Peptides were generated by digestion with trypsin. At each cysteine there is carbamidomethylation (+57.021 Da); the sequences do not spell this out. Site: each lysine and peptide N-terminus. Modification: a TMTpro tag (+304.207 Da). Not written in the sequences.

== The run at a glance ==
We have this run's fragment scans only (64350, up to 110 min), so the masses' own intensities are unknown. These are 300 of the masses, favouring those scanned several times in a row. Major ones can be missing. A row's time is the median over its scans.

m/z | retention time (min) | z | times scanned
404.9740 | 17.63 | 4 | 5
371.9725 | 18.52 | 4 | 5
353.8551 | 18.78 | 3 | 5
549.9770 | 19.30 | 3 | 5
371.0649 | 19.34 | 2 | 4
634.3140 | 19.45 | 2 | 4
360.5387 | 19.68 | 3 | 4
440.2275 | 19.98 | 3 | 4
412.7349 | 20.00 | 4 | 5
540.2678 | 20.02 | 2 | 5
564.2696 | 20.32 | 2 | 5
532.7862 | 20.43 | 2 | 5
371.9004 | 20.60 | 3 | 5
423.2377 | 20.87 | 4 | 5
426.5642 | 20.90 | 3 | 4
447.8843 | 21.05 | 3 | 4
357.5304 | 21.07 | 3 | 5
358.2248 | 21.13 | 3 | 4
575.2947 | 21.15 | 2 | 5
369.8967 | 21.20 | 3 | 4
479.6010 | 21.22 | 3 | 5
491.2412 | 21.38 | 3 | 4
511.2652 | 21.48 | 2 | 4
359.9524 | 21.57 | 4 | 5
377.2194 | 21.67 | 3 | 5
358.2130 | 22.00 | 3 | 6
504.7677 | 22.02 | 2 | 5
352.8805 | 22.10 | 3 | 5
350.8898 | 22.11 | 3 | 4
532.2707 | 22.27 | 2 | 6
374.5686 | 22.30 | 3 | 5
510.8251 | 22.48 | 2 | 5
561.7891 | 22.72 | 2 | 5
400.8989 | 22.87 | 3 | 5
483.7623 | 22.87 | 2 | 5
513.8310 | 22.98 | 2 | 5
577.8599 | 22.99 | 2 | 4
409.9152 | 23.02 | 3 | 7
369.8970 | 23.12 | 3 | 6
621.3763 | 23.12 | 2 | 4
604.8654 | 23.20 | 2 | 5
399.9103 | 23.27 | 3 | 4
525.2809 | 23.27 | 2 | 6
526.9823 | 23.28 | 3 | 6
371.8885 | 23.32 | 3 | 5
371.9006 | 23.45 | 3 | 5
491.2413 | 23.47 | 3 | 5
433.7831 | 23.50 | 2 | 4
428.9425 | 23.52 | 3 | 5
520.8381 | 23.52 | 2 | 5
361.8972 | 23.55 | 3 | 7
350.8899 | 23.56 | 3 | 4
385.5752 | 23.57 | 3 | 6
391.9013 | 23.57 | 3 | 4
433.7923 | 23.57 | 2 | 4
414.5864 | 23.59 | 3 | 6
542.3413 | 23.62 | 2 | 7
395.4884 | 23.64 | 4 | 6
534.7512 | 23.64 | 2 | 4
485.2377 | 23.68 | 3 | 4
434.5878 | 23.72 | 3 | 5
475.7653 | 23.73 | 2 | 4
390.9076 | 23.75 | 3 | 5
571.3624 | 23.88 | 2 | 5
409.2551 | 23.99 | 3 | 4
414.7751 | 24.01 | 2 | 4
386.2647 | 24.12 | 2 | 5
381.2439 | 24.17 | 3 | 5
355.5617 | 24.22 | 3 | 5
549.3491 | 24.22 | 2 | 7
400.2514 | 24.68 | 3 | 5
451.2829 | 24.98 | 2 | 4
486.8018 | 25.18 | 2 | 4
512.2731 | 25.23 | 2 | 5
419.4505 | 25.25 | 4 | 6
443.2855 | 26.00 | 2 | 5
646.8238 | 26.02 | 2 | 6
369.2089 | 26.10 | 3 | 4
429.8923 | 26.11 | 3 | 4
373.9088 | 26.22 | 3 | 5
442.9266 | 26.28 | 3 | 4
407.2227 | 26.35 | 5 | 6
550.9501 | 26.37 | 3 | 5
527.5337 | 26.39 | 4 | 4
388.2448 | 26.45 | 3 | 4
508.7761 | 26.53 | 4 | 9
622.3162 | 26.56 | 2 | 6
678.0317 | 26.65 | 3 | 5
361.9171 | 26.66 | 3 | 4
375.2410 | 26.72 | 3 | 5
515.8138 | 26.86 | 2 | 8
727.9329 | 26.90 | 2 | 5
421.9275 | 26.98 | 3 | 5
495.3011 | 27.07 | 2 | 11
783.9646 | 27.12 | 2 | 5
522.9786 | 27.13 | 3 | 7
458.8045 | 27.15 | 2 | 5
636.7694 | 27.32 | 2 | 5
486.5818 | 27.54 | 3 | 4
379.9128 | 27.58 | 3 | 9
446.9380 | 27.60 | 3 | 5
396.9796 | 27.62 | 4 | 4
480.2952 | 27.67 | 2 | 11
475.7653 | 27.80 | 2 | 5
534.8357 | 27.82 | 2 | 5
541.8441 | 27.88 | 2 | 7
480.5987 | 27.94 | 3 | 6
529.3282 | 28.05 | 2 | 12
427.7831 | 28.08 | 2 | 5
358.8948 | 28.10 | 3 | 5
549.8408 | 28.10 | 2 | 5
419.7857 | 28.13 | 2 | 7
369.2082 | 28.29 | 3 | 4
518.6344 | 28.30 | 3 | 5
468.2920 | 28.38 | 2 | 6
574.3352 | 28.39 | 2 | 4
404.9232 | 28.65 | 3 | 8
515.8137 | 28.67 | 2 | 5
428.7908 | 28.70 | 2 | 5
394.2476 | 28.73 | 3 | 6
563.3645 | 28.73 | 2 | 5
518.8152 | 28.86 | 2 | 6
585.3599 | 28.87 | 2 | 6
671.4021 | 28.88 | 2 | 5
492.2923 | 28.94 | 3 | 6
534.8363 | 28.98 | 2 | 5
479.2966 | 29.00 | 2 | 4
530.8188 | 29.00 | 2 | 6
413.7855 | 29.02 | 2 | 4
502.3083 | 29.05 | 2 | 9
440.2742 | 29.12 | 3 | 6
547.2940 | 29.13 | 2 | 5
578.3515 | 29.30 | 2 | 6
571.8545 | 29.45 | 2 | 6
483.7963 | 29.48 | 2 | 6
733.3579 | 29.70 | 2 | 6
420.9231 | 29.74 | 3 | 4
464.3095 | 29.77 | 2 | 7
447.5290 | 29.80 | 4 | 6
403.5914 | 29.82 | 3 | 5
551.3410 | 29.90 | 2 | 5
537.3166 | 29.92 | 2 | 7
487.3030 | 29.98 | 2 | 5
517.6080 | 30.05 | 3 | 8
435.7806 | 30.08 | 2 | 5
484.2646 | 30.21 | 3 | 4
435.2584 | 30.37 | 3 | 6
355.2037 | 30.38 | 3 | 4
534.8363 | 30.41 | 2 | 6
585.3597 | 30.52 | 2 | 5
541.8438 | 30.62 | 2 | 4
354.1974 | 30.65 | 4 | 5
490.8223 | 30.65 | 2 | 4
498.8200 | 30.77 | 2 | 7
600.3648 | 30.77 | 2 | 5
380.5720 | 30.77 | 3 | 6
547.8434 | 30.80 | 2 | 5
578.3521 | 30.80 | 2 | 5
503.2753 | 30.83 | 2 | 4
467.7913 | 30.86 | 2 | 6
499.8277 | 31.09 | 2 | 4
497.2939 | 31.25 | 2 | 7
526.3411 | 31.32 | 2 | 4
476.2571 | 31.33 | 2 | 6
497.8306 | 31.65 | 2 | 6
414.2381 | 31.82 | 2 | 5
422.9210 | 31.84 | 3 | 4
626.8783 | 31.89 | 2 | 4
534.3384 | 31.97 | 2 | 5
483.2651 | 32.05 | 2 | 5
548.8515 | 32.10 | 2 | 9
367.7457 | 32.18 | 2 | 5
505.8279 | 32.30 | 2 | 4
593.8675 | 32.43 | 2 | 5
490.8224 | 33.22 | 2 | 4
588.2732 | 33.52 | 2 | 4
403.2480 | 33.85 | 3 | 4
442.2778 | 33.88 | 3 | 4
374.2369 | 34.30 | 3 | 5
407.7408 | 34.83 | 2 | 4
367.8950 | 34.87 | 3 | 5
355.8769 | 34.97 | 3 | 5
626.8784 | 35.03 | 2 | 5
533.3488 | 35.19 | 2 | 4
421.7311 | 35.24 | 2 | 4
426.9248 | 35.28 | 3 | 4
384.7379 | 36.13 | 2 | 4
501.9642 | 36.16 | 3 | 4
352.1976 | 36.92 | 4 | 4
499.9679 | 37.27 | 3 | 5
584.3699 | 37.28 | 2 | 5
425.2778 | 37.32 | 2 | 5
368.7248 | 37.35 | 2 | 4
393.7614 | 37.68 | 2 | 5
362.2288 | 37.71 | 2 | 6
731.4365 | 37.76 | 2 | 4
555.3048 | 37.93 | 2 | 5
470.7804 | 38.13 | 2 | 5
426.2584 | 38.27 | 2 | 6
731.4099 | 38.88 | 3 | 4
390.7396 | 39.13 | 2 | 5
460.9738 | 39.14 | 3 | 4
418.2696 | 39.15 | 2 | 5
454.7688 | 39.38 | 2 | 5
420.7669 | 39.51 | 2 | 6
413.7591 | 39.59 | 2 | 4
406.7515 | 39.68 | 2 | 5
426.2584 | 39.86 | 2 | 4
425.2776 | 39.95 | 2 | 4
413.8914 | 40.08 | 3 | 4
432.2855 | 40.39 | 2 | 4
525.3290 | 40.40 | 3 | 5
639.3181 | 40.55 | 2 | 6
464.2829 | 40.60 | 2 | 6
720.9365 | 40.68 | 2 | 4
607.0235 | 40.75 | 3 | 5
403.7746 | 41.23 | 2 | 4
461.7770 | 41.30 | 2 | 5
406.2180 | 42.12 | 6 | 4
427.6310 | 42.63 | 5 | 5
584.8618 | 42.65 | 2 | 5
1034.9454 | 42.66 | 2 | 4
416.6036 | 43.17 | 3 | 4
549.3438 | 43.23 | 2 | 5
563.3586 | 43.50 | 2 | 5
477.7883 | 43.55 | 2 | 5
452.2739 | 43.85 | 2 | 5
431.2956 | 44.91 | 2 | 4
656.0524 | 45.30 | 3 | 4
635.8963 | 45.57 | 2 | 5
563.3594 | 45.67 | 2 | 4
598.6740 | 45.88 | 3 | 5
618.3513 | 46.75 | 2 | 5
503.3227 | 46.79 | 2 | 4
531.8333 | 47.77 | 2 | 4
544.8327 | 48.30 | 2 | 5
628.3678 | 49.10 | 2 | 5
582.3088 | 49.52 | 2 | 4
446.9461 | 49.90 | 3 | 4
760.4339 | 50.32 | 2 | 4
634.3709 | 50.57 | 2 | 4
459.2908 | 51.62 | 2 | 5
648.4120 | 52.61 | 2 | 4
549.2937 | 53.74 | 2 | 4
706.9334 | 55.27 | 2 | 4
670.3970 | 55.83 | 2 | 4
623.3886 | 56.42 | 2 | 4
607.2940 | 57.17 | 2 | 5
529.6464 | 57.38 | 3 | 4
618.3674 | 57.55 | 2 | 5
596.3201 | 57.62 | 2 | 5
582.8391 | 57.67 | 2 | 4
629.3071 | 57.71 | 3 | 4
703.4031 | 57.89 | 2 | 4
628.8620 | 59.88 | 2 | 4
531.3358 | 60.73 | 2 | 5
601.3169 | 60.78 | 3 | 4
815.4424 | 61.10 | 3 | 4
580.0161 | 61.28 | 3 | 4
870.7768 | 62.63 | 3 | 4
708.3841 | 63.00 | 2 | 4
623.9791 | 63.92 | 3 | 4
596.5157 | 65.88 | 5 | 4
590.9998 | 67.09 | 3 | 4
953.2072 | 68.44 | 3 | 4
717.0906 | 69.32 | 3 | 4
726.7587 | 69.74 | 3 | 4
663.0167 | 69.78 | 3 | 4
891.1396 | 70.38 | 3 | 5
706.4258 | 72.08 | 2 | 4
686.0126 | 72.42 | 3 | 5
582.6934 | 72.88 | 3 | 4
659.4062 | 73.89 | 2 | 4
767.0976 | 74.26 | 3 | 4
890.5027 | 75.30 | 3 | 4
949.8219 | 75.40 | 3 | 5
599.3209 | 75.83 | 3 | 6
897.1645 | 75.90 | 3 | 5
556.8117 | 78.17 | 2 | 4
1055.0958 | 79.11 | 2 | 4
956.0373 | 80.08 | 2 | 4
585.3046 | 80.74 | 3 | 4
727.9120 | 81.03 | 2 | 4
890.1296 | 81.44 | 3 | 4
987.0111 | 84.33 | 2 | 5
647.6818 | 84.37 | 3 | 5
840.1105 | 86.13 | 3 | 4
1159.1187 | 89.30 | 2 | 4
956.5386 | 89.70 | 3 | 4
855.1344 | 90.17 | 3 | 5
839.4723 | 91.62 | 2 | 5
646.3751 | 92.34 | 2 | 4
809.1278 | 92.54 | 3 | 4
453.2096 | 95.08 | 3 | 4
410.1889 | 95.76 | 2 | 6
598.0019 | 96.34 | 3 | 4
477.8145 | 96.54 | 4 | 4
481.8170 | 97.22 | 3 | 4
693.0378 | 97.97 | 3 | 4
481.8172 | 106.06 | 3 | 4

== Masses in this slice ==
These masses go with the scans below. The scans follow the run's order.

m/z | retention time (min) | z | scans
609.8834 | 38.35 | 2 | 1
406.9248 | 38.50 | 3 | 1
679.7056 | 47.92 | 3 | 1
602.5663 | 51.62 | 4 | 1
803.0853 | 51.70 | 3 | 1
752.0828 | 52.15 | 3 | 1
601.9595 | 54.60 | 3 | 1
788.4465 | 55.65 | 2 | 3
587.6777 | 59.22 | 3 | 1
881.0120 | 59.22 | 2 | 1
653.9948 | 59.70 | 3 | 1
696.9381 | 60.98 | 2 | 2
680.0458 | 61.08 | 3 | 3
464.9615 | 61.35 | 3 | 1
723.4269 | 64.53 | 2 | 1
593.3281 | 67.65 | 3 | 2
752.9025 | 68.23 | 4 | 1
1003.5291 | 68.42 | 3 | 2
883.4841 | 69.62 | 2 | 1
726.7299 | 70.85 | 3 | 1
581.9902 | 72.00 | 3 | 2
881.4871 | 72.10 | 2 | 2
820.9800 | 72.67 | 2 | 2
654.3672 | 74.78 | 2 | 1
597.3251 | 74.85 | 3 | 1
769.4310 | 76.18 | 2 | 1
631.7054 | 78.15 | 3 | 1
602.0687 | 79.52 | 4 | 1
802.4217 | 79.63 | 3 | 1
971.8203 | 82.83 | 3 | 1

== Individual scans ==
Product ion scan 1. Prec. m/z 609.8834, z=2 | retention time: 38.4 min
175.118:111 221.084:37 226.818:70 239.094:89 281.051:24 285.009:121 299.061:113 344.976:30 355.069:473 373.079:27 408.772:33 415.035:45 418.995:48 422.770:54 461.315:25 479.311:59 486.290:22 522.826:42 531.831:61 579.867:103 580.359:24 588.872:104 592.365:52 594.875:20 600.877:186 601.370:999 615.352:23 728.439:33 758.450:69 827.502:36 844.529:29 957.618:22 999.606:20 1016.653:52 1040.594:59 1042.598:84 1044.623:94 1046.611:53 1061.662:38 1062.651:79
Explained peaks:
175.118	y1 +R
758.450	y7
461.315	b1 +R
844.529	b5
422.770	b5²⁺
957.618	b6 +L
479.311	b6²⁺
522.826	b7²⁺ +S
615.352	b3-NH3
728.439	b4-NH3
827.502	b5-NH3
600.877	prec-H2O²⁺
601.370	prec-NH3²⁺
Assignment: RGNIVLSR
Est. probability: 98%

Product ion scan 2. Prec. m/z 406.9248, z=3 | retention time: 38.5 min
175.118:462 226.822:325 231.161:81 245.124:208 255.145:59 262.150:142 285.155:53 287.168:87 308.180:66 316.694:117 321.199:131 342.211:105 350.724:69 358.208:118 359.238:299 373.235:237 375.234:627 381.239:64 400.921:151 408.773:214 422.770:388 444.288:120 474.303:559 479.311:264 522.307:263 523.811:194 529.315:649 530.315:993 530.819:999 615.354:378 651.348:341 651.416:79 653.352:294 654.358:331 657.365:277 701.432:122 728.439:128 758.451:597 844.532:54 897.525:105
Same neutral mass as scan 1, at another charge and at about the same time. The peaks in common include that scan's b5, b5²⁺, b6²⁺, y1 and y7.
Explained peaks:
175.118	y1 +R
262.150	y2 +S
375.234	y3 +L
474.303	y4 +V
701.432	y6 +NI
758.451	y7 +G
231.161	b1²⁺ +R
316.694	b3²⁺ +GN
373.235	b4²⁺ +I
844.532	b5 +V
422.770	b5²⁺
479.311	b6²⁺ +L
245.124	y2-NH3
358.208	y3-NH3
342.211	y6-H2O²⁺
615.354	b3-NH3
308.180	b3-NH3²⁺
728.439	b4-NH3
400.921	prec-H2O³⁺
285.155	internal GNI
Assignment: RGNIVLSR
Est. probability: 99%

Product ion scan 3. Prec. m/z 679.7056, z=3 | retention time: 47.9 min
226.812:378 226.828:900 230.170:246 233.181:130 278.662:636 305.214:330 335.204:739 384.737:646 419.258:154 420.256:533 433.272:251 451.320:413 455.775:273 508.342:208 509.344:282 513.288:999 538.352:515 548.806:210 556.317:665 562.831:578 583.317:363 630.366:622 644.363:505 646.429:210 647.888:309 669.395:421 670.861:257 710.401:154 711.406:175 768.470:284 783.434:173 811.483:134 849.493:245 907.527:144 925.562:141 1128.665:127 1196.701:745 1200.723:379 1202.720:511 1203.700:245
Explained peaks:
451.320	y1 +K
538.352	y2 +S
783.434	y4 +NM
419.258	b1 +N
556.317	b2 +H
278.662	b2²⁺
669.395	b3 +L
335.204	b3²⁺
768.470	b4 +V
384.737	b4²⁺
420.256	b5²⁺ +A
455.775	b6²⁺ +A
513.288	b7²⁺ +D
548.806	b8²⁺ +A
583.317	b9-H2O²⁺
305.214	whole tag
Assignment: NHLVAADASANMSK
Est. probability: 99%

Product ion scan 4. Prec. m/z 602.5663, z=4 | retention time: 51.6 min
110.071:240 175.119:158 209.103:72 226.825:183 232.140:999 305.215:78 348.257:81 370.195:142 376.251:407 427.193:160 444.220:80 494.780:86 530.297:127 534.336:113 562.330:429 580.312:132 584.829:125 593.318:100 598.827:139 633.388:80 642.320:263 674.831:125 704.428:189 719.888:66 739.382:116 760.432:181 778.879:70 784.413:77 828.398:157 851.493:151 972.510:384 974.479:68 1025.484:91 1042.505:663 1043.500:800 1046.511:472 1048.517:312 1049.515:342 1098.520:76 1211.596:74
Explained peaks:
175.119	y1 +R
739.382	y6
370.195	y6²⁺
1098.520	y9 +EET
1211.596	y10 +L
674.831	y11²⁺ +H
778.879	y13²⁺ +HA
633.388	b3 +LSQ
704.428	b4 +A
851.493	b5 +F
494.780	b6²⁺ +H
530.297	b7²⁺ +A
598.827	b8²⁺ +H
719.888	b10²⁺ +LE
784.413	b11²⁺ +E
110.071	imm. H
305.215	whole tag
Assignment: LSQAFHAHLEETHGQIER
Est. probability: 99%
Apparently also in the isolation window: AWPTPDGR (2+, m/z 602.33): y2 232.140, y4 444.220, b2 562.330, y6 642.320, b4 760.432, y7 828.398, b6 972.510

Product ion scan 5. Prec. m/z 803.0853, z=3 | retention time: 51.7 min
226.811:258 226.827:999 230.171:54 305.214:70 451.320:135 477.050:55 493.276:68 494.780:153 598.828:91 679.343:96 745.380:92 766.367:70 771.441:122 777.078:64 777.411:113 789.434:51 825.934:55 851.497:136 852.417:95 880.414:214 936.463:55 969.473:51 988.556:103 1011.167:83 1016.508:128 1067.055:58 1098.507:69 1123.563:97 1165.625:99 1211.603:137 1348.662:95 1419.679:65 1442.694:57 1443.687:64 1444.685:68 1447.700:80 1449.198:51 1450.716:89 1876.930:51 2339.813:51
Same neutral mass as scan 4, in a different charge state and at about the same time. The peaks in common include scan 4's b5, b6²⁺, b8²⁺ and y10.
Explained peaks:
969.473	y8
1211.603	y10 +LE
1348.662	y11 +H
852.417	y14²⁺ +FHA
851.497	b5
988.556	b6 +H
494.780	b6²⁺
598.828	b8²⁺ +AH
825.934	b12-H2O²⁺
305.214	whole tag
Assignment: LSQAFHAHLEETHGQIER
Est. probability: 90%

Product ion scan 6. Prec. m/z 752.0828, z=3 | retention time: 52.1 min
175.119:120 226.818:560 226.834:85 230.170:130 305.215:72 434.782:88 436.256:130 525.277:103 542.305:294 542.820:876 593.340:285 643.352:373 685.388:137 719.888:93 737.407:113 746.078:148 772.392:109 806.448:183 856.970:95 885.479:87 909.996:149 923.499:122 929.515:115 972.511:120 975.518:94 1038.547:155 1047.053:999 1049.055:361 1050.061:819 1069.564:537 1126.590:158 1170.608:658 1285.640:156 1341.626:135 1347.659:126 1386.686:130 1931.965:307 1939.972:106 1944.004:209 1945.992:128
Explained peaks:
175.119	y1 +R
542.305	y5
643.352	y6 +T
772.392	y7 +E
885.479	y8 +L
972.511	y9 +S
1069.564	y10 +P
1170.608	y11 +T
1285.640	y12 +D
1386.686	y13 +T
909.996	y14²⁺ +K
436.256	b1 +M
434.782	b2²⁺ +K
542.820	b4²⁺ +TD
593.340	b5²⁺ +T
685.388	b7²⁺ +PS
806.448	b9²⁺ +LE
856.970	b10²⁺ +T
525.277	y5-NH3
746.078	prec-H2O³⁺
305.215	whole tag
Assignment: MKTDTPSLETPQAAR
Est. probability: 99%

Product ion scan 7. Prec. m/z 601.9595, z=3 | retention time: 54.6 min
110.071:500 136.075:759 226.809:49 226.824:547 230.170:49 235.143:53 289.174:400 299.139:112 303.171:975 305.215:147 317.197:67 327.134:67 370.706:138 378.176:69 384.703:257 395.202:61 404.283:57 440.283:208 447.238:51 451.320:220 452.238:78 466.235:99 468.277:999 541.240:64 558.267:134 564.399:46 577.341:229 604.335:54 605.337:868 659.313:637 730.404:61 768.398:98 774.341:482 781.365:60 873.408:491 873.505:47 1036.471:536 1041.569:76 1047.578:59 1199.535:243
Explained peaks:
395.202	y3 +GYR
558.267	y4 +Y
659.313	y5 +T
774.341	y6 +D
873.408	y7 +V
1036.471	y8 +Y
1199.535	y9 +Y
468.277	b1 +Y
605.337	b2 +H
303.171	b2²⁺
768.398	b3 +Y
384.703	b3²⁺
466.235	b4²⁺ +Y
378.176	y3-NH3
541.240	y4-NH3
440.283	a1
577.341	a2
299.139	internal YY-CO
327.134	internal YY
110.071	imm. H
136.075	imm. Y
305.215	whole tag
Assignment: YHYYVDTYGYR
Est. probability: 99%

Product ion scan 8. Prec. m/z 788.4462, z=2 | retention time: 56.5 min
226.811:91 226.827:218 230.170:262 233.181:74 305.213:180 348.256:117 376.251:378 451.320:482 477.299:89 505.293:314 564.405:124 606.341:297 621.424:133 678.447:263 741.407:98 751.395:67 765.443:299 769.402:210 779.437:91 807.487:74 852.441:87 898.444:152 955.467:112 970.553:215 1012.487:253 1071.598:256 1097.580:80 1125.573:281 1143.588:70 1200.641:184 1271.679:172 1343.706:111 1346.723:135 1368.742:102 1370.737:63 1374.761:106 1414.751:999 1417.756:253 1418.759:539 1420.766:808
Explained peaks:
451.320	y1 +K
564.405	y2 +I
678.447	y3 +N
807.487	y4 +E
769.402	b4
898.444	b5 +E
1012.487	b6 +N
1125.573	b7 +I
751.395	b4-H2O
741.407	a4
1097.580	a7
779.437	prec-H2O²⁺
305.213	whole tag
Assignment: SYDVENIK
Est. probability: 95%

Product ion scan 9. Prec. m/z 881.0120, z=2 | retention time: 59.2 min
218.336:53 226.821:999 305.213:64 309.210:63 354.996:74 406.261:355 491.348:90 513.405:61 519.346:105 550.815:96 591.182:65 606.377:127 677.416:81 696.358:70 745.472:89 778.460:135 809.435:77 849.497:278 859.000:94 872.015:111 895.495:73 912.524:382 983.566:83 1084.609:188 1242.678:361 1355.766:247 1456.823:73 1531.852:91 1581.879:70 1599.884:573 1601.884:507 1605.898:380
Explained peaks:
912.524	y9
983.566	y10 +A
1084.609	y11 +T
1242.678	y13 +SA
1355.766	y14 +I
406.261	b1 +T
519.346	b2 +I
606.377	b3 +S
677.416	b4 +A
778.460	b5 +T
849.497	b6 +A
895.495	y9-NH3
491.348	a2
872.015	prec-H2O²⁺
305.213	whole tag
Assignment: TISATAPTAAGQVLR
Est. probability: 90%

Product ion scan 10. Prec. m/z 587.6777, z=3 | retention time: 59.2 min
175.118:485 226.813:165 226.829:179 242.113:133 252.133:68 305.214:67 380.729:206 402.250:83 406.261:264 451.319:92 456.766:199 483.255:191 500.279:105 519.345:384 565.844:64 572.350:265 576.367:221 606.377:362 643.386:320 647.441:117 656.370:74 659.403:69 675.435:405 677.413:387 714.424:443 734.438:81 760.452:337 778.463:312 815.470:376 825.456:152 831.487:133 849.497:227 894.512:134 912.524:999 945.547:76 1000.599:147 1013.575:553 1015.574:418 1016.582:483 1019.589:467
Same neutral mass as scan 9, in a different charge state and at about the same time. Recurring here: that scan's b1, b2, b3, b4, b5, b6 and y9.
Explained peaks:
175.118	y1 +R
572.350	y5
643.386	y6 +A
714.424	y7 +A
815.470	y8 +T
912.524	y9 +P
456.766	y9²⁺
406.261	b1 +T
519.345	b2 +I
606.377	b3 +S
677.413	b4 +A
778.463	b5 +T
849.497	b6 +A
894.512	y9-H2O
659.403	b4-H2O
760.452	b5-H2O
831.487	b6-H2O
305.214	whole tag
Assignment: TISATAPTAAGQVLR
Est. probability: 99%
Apparently also in the isolation window: TLGVPLDR (2+, m/z 587.86): y4 500.279, b3 576.367, y6 656.370, b4 675.435, b7 1000.599

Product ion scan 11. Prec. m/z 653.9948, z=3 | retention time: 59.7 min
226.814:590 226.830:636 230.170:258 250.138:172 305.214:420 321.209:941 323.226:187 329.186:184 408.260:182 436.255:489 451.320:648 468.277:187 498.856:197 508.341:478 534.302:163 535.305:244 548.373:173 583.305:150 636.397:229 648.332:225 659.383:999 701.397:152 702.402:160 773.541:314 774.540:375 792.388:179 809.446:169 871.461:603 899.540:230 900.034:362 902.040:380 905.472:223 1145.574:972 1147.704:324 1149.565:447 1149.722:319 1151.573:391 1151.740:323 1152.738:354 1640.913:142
Explained peaks:
451.320	y1 +K
508.341	y2 +G
809.446	y4 +DW
468.277	b1 +Y
648.332	prec-NH3³⁺
305.214	whole tag
Assignment: YM[Oxidation]ASQSYDWGK
Est. probability: 90%

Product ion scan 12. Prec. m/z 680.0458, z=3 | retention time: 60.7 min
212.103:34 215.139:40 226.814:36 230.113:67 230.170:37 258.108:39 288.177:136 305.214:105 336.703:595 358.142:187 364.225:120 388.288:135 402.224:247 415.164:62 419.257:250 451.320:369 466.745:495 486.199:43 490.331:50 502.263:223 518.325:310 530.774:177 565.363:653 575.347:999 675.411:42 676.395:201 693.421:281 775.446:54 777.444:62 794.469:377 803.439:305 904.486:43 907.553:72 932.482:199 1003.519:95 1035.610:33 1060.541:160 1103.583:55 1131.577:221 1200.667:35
Explained peaks:
451.320	y1 +K
565.363	y2 +N
693.421	y3 +Q
794.469	y4 +T
907.553	y5 +L
1035.610	y7 +GA
419.257	b1 +N
518.325	b2 +V
575.347	b3 +G
803.439	b5 +PM
932.482	b6 +E
1003.519	b7 +A
1060.541	b8 +G
1131.577	b9 +A
675.411	y3-H2O
676.395	y3-NH3
777.444	y4-NH3
490.331	a2
775.446	a5
904.486	a6
1103.583	a9
212.103	internal TQ-H2O
215.139	internal LT
230.113	internal TQ
258.108	internal EAG
358.142	internal PME
415.164	internal GPME
486.199	internal PMEAG
305.214	whole tag
Assignment: NVGPMEAGALTQNK
Est. probability: 99%

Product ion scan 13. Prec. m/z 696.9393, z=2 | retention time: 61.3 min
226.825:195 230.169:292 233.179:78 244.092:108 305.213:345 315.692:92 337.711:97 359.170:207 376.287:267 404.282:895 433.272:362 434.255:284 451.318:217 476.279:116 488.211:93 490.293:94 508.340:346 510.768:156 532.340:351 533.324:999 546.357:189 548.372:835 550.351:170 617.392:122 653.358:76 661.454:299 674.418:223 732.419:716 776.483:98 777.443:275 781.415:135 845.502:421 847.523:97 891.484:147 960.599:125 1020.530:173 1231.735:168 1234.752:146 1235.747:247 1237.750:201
Explained peaks:
451.318	y1 +K
548.372	y2 +P
661.454	y3 +L
776.483	y4 +D
847.523	y5 +A
960.599	y6 +L
433.272	b1 +Q
546.357	b2 +L
617.392	b3 +A
732.419	b4 +D
845.502	b5 +L
305.213	whole tag
Assignment: QLADLPK
Est. probability: 99%

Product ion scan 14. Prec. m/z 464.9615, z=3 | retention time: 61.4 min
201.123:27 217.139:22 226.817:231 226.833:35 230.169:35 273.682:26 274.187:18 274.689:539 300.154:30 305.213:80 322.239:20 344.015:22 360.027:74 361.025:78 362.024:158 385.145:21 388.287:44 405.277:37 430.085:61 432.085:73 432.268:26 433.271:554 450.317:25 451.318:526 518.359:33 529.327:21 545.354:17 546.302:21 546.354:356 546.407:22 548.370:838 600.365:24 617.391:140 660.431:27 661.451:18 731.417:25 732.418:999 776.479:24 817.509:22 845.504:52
The same neutral mass as scan 13, at another charge and at about the same time. The peaks in common include scan 13's b2, b3, b4, b5, y1, y2, y3 and y4.
Explained peaks:
451.318	y1 +K
548.370	y2 +P
274.689	y2²⁺
661.451	y3 +L
776.479	y4 +D
433.271	b1 +Q
546.354	b2 +L
617.391	b3 +A
732.418	b4 +D
845.504	b5 +L
529.327	b2-NH3
600.365	b3-NH3
405.277	a1
518.359	a2
817.509	a5
300.154	internal LAD
305.213	whole tag
Assignment: QLADLPK
Est. probability: 99%

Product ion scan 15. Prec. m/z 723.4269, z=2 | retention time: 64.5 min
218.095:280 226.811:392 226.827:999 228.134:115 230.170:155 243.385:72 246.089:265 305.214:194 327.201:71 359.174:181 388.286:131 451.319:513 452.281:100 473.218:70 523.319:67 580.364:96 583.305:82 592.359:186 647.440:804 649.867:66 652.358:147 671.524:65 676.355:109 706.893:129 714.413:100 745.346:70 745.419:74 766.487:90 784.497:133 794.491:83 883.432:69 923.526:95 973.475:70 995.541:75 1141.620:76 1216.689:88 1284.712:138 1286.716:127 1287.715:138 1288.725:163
Explained peaks:
451.319	y1 +K
580.364	y2 +E
794.491	y4 +TL
923.526	y5 +Q[Deamidated]
452.281	b1 +F
523.319	b2 +A
652.358	b3 +Q[Deamidated]
995.541	b6 +TLE
714.413	prec-H2O²⁺
305.214	whole tag
Assignment: FAQ[Deamidated]TLEK
Est. probability: 99%

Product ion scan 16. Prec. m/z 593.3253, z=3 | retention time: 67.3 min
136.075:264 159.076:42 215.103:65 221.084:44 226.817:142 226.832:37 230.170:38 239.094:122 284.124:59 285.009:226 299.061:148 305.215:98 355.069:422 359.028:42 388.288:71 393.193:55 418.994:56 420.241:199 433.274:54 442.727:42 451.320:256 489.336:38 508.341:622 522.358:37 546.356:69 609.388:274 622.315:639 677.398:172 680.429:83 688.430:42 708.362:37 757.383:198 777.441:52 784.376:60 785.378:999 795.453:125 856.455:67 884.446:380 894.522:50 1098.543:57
Explained peaks:
451.320	y1 +K
508.341	y2 +G
609.388	y3 +T
680.429	y4 +A
795.453	y5 +D
894.522	y6 +V
420.241	b1 +D
622.315	b2 +W[Oxidation]
785.378	b3 +Y
884.446	b4 +V
1098.543	b6 +VD
777.441	y5-H2O
757.383	a3
856.455	a4
159.076	internal TG
215.103	internal VD
136.075	imm. Y
305.215	whole tag
Assignment: DW[Oxidation]YVVDATGK
Est. probability: 90%

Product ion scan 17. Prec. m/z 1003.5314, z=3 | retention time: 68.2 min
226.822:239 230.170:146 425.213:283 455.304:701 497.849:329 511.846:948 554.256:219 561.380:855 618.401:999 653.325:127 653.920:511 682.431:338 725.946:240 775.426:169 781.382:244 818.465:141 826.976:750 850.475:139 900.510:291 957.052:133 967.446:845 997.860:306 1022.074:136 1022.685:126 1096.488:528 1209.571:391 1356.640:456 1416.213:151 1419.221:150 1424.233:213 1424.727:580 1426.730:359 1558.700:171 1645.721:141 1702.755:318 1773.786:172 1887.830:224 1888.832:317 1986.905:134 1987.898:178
Explained peaks:
425.213	y3 +YSR
554.256	y4 +E
653.325	y5 +V
781.382	y6 +Q
967.446	y8 +GE
1096.488	y9 +E
1209.571	y10 +L
1356.640	y11 +F
1558.700	y13 +SD
1645.721	y14 +S
1702.755	y15 +G
1773.786	y16 +A
1887.830	y17 +N
1986.905	y18 +V
455.304	b3²⁺ +KAT
1022.685	b4 +I
511.846	b4²⁺
561.380	b5²⁺ +V
618.401	b6²⁺ +N
653.920	b7²⁺ +A
682.431	b8²⁺ +G
725.946	b9²⁺ +S
826.976	b11²⁺ +SD
900.510	b12²⁺ +F
957.052	b13²⁺ +L
818.465	b11-NH3²⁺
997.860	prec-NH3³⁺
1888.832	y17 iso1
1987.898	y18 iso1
Assignment: KATIVNAGSSDFLEGEQVEYSR
Est. probability: 99%

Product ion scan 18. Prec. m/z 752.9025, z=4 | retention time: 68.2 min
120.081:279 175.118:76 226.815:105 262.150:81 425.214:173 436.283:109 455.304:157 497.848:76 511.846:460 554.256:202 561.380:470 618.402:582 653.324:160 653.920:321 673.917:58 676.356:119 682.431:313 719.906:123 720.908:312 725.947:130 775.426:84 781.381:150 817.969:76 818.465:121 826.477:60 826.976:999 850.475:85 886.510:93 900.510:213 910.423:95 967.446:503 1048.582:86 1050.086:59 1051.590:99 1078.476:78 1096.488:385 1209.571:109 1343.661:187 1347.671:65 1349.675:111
Same neutral mass as scan 17, in a different charge state and at about the same time. Shared peaks include that scan's b12²⁺, y3, y4, y5, y6, y8, y9 and y10.
Explained peaks:
175.118	y1 +R
262.150	y2 +S
425.214	y3 +Y
554.256	y4 +E
653.324	y5 +V
781.381	y6 +Q
910.423	y7 +E
967.446	y8 +G
1096.488	y9 +E
1209.571	y10 +L
455.304	b3²⁺ +KAT
511.846	b4²⁺ +I
561.380	b5²⁺ +V
618.402	b6²⁺ +N
653.920	b7²⁺ +A
682.431	b8²⁺ +G
725.947	b9²⁺ +S
826.976	b11²⁺ +SD
900.510	b12²⁺ +F
1050.086	b15²⁺ +LEG
1078.476	y9-H2O
673.917	b8-NH3²⁺
817.969	b11-H2O²⁺
818.465	b11-NH3²⁺
120.081	imm. F
Assignment: KATIVNAGSSDFLEGEQVEYSR
Est. probability: 99%

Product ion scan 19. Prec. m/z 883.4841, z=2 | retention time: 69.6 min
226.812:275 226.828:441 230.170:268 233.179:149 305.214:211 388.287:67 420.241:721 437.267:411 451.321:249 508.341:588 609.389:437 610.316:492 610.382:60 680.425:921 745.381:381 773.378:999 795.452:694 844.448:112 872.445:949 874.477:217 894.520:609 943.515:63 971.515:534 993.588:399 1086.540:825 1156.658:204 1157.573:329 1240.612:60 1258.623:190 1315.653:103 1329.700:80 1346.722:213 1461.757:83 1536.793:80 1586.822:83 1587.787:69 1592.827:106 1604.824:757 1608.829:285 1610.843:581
Against scan 16, this peptide measures about 12.00 Da lighter. Recurring here: scan 16's b1, y1, y2, y3, y4, y5 and y6. Shifted by that mass: scan 16's b2 to 610.316, b3 to 773.378, b4 to 872.445, b6 to 1086.540.
Explained peaks:
451.321	y1 +K
508.341	y2 +G
609.389	y3 +T
680.425	y4 +A
795.452	y5 +D
894.520	y6 +V
993.588	y7 +V
1156.658	y8 +Y
1346.722	y9 +W[Trp->Kynurenin]
420.241	b1 +D
610.316	b2 +W[Trp->Kynurenin]
773.378	b3 +Y
872.445	b4 +V
971.515	b5 +V
1086.540	b6 +D
1157.573	b7 +A
1258.623	b8 +T
1315.653	b9 +G
1329.700	y9-NH3
1240.612	b8-H2O
745.381	a3
844.448	a4
943.515	a5
874.477	prec-H2O²⁺
305.214	whole tag
Assignment: DW[Trp->Kynurenin]YVVDATGK
Est. probability: 90%

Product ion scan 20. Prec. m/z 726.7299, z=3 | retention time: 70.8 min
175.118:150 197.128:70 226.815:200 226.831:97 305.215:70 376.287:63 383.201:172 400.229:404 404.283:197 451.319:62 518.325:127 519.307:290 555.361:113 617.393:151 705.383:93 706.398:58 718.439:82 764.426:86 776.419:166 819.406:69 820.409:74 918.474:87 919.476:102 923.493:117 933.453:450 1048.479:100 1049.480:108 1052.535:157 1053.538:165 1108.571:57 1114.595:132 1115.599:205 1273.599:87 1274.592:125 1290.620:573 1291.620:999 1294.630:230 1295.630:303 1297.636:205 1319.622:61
Explained peaks:
175.118	y1 +R
819.406	y7
918.474	y8 +V
1114.595	y10 +PV
404.283	b1 +V
518.325	b2 +N
617.393	b3 +V
718.439	b4 +T
376.287	a1
305.215	whole tag
820.409	y7 iso1
919.476	y8 iso1
1115.599	y10 iso1
Assignment: VNVTGGTEPVVNTVSGWR picked at isotope +2
Est. probability: 90%

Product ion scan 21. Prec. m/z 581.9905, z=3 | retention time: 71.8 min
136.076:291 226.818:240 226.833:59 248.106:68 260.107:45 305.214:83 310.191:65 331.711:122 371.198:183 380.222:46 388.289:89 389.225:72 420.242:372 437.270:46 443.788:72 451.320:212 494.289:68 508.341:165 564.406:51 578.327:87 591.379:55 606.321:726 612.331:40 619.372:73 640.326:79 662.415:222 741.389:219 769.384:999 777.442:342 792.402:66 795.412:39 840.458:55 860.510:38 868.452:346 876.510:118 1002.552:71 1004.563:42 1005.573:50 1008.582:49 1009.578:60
Relative to scan 19, the neutral mass is about 22.00 Da lighter. Shared peaks include scan 19's b1, y1 and y2.
Explained peaks:
451.320	y1 +K
508.341	y2 +G
591.379	y3 +T[Dehydrated]
662.415	y4 +A
331.711	y4²⁺
777.442	y5 +D
389.225	y5²⁺
876.510	y6 +V
420.242	b1 +D
606.321	b2 +W
769.384	b3 +Y
868.452	b4 +V
380.222	y5-H2O²⁺
578.327	a2
741.389	a3
840.458	a4
136.076	imm. Y
305.214	whole tag
Assignment: DWYVVDAT[Dehydrated]GK
Est. probability: 90%

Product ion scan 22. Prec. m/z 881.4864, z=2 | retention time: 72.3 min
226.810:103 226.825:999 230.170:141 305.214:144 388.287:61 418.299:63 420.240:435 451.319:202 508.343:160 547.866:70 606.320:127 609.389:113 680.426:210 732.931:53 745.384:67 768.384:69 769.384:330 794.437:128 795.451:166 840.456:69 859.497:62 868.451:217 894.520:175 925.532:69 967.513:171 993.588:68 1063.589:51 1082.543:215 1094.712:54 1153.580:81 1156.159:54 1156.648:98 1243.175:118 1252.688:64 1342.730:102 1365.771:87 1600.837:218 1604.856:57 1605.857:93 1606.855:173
Compared with scan 19, this peptide measures about 4.00 Da lighter. Shared peaks include scan 19's y1, y2, y3, y4, y5, y6, y7 and y8. Moved by the same mass: scan 19's b2 to 606.320, b3 to 769.384, b4 to 868.451, b5 to 967.513, b6 to 1082.543.
Explained peaks:
451.319	y1 +K
508.343	y2 +G
609.389	y3 +T
680.426	y4 +A
795.451	y5 +D
894.520	y6 +V
993.588	y7 +V
1156.648	y8 +Y
1342.730	y9 +W
420.240	b1 +D
606.320	b2 +W
769.384	b3 +Y
868.451	b4 +V
967.513	b5 +V
1082.543	b6 +D
1153.580	b7 +A
840.456	a4
305.214	whole tag
Assignment: DWYVVDATGK
Est. probability: 99%

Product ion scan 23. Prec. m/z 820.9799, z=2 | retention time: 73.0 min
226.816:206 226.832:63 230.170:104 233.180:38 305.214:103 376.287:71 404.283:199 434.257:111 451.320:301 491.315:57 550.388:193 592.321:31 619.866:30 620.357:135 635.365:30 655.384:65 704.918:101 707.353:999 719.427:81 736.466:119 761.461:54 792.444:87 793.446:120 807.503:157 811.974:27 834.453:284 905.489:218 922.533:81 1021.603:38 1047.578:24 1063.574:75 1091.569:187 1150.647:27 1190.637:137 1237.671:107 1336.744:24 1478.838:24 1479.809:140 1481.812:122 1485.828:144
Explained peaks:
807.503	y4
922.533	y5 +D
1021.603	y6 +V
1150.647	y7 +E
1237.671	y8 +S
404.283	b1 +V
491.315	b2 +S
620.357	b3 +E
719.427	b4 +V
834.453	b5 +D
376.287	a1
811.974	prec-H2O²⁺
305.214	whole tag
Assignment: VSEVDEAKR
Est. probability: 90%

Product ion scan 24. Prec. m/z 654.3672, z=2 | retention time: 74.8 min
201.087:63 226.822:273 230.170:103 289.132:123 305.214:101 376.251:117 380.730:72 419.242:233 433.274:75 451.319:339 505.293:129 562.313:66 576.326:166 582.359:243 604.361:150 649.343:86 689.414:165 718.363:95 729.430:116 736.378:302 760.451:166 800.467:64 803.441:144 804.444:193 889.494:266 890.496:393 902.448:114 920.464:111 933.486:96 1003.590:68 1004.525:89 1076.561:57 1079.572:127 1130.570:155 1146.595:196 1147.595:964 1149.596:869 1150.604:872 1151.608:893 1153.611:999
Explained peaks:
419.242	y3 +IMR
803.441	y7
376.251	b1 +A
505.293	b2 +E
576.326	b3 +A
689.414	b4 +L
760.451	b5 +A
889.494	b6 +E
289.132	y2-NH3
305.214	whole tag
Assignment: AEALAEIMR
Est. probability: 99%

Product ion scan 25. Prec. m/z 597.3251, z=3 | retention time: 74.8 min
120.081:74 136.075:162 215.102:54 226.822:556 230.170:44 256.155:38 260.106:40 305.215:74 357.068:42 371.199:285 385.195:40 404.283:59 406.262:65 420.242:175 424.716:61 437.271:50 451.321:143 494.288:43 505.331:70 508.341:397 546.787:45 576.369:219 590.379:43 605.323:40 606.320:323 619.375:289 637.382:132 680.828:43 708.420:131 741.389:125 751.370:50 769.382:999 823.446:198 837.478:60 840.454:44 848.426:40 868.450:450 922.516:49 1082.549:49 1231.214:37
Against scan 22, this peptide measures about 28.00 Da heavier. Shared peaks include scan 22's b1, b2, b3, b4, b6, y1 and y2. Shifted by that mass: that scan's y3 to 637.382, y4 to 708.420, y5 to 823.446, y6 to 922.516.
Explained peaks:
451.321	y1 +K
508.341	y2 +G
637.382	y3 +T[Formyl]
708.420	y4 +A
823.446	y5 +D
922.516	y6 +V
420.242	b1 +D
606.320	b2 +W
769.382	b3 +Y
868.450	b4 +V
1082.549	b6 +VD
619.375	y3-H2O
751.370	b3-H2O
741.389	a3
840.454	a4
215.102	internal VD
136.075	imm. Y
305.215	whole tag
Assignment: DWYVVDAT[Formyl]GK
Est. probability: 90%

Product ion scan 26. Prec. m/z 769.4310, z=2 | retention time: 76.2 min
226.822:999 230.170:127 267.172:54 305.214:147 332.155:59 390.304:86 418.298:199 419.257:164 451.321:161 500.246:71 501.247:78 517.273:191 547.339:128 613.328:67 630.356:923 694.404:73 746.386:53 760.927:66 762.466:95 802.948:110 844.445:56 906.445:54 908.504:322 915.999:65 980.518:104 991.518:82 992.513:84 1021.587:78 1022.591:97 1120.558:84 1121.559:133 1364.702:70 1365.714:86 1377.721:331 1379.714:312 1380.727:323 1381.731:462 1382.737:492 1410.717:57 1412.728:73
Explained peaks:
517.273	y5
630.356	y6 +L
844.445	y8 +VD
991.518	y9 +F
1120.558	y10 +E
418.298	b1 +L
547.339	b2 +E
694.404	b3 +F
908.504	b5 +VD
1021.587	b6 +L
332.155	y3-NH3
500.246	y5-NH3
613.328	y6-NH3
390.304	a1
305.214	whole tag
992.513	y9 iso1
1022.591	b6 iso1
Assignment: LEFVDLPASSR
Est. probability: 99%

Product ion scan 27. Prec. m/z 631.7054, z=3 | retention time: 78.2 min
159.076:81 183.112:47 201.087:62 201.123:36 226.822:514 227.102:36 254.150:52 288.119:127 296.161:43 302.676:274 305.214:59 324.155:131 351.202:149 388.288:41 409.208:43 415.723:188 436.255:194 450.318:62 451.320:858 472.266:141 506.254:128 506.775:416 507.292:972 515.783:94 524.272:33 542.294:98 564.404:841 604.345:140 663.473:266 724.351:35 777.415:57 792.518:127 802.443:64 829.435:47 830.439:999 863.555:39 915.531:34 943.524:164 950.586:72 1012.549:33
Explained peaks:
451.320	y1 +K
564.404	y2 +L
663.473	y3 +V
792.518	y4 +E
863.555	y5 +A
950.586	y6 +S
436.255	b1 +M
507.292	b2 +A
604.345	b3 +P
830.439	b5 +PQ[Deamidated]
943.524	b6 +I
1012.549	b7-H2O
802.443	a5
915.531	a6
159.076	internal SA
183.112	internal IS-H2O
201.087	internal AE
201.123	internal IS
227.102	internal PQ[Deamidated]
288.119	internal SAE
324.155	internal PPQ[Deamidated]
524.272	internal PPQ[Deamidated]IS
305.214	whole tag
Assignment: MAPPQ[Deamidated]ISAEVLK
Est. probability: 99%

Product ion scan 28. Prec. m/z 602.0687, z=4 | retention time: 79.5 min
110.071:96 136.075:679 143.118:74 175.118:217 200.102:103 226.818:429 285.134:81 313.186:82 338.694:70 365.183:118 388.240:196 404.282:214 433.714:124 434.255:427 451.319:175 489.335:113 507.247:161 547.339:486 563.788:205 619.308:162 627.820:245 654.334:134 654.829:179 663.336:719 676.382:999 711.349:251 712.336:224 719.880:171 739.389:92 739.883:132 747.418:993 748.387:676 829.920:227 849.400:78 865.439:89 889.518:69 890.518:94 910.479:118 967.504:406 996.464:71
Explained peaks:
175.118	y1 +R
388.240	y3 +GR
365.183	y6²⁺ +PED
433.714	y7²⁺ +H
507.247	y8²⁺ +F
563.788	y9²⁺ +I
627.820	y10²⁺ +Q
663.336	y11²⁺ +A
719.880	y12²⁺ +I
748.387	y13²⁺ +G
829.920	y14²⁺ +Y
865.439	y15²⁺ +A
434.255	b1 +E
547.339	b2 +L
676.382	b3 +E
747.418	b4 +A
910.479	b5 +Y
967.504	b6 +G
711.349	y6-H2O
712.336	y6-NH3
849.400	y7-NH3
996.464	y8-NH3
619.308	y10-NH3²⁺
654.334	y11-H2O²⁺
654.829	y11-NH3²⁺
739.389	y13-H2O²⁺
739.883	y13-NH3²⁺
200.102	internal AQ
285.134	internal FH
313.186	internal IAQ
110.071	imm. H
136.075	imm. Y
Assignment: ELEAYGIAQIFHPEDGRR
Est. probability: 99%

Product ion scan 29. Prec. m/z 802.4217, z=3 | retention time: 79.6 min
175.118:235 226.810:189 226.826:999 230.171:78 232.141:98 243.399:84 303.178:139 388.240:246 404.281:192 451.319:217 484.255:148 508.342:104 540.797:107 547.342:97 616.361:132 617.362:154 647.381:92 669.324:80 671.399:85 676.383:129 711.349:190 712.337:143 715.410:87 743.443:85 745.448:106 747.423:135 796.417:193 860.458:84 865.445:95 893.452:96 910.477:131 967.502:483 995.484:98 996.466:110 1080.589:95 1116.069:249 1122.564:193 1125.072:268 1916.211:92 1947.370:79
The same neutral mass as scan 28, in a different charge state and at about the same time. Shared peaks include scan 28's b2, b3, b4, b5, b6, y1, y3 and y15²⁺.
Explained peaks:
175.118	y1 +R
388.240	y3 +GR
865.445	y15²⁺
547.342	b2 +EL
676.383	b3 +E
747.423	b4 +A
910.477	b5 +Y
967.502	b6 +G
1080.589	b7 +I
1116.069	b17²⁺
711.349	y6-H2O
712.337	y6-NH3
995.484	y8-H2O
996.466	y8-NH3
796.417	prec-H2O³⁺
Assignment: ELEAYGIAQIFHPEDGRR
Est. probability: 90%

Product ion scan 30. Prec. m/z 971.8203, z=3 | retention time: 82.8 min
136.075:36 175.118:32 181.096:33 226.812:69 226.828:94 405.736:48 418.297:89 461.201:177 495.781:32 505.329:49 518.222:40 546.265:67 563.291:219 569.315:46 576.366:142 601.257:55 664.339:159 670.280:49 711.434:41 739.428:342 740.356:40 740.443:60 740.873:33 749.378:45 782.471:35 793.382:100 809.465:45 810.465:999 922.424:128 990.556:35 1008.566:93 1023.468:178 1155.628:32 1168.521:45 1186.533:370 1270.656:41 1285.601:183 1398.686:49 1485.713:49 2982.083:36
Explained peaks:
175.118	y1 +R
563.291	y5
664.339	y6 +T
793.382	y7 +E
922.424	y8 +E
1023.468	y9 +T
1186.533	y10 +Y
1285.601	y11 +V
1398.686	y12 +L
1485.713	y13 +S
418.297	b1 +I
505.329	b2 +S
576.366	b3 +A
739.428	b4 +Y
810.465	b5 +A
1008.566	b7 +PT
1155.628	b8 +F
1270.656	b9 +D
546.265	y5-NH3
1168.521	y10-H2O
990.556	b7-H2O
711.434	a4
782.471	a5
461.201	internal PTFD
518.222	internal PTFDG
136.075	imm. Y
Assignment: ISAYAPTFDGTSLVYTEETPYGAR
Est. probability: 99%

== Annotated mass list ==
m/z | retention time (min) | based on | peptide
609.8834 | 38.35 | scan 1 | RGNIVLSR
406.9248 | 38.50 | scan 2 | RGNIVLSR
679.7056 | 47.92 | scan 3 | NHLVAADASANMSK
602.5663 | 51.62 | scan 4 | LSQAFHAHLEETHGQIER
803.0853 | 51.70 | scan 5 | LSQAFHAHLEETHGQIER
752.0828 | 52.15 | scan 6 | MKTDTPSLETPQAAR
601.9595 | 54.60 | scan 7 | YHYYVDTYGYR
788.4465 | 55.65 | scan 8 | SYDVENIK
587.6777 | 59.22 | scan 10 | TISATAPTAAGQVLR
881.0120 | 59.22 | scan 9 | TISATAPTAAGQVLR
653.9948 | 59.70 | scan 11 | YM[Oxidation]ASQSYDWGK
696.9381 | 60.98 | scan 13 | QLADLPK
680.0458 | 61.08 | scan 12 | NVGPMEAGALTQNK
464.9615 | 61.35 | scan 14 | QLADLPK
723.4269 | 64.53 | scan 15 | FAQ[Deamidated]TLEK
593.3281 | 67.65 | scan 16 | DW[Oxidation]YVVDATGK
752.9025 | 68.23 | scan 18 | KATIVNAGSSDFLEGEQVEYSR
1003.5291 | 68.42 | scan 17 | KATIVNAGSSDFLEGEQVEYSR
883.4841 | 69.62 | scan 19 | DW[Trp->Kynurenin]YVVDATGK
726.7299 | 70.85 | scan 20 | VNVTGGTEPVVNTVSGWR picked at isotope +2
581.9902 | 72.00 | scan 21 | DWYVVDAT[Dehydrated]GK
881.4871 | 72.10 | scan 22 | DWYVVDATGK
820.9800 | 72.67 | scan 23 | VSEVDEAKR
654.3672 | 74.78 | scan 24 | AEALAEIMR
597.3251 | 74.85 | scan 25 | DWYVVDAT[Formyl]GK
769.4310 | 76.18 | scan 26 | LEFVDLPASSR
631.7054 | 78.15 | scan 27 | MAPPQ[Deamidated]ISAEVLK
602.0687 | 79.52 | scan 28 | ELEAYGIAQIFHPEDGRR
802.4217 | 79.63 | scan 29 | ELEAYGIAQIFHPEDGRR
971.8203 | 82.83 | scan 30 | ISAYAPTFDGTSLVYTEETPYGAR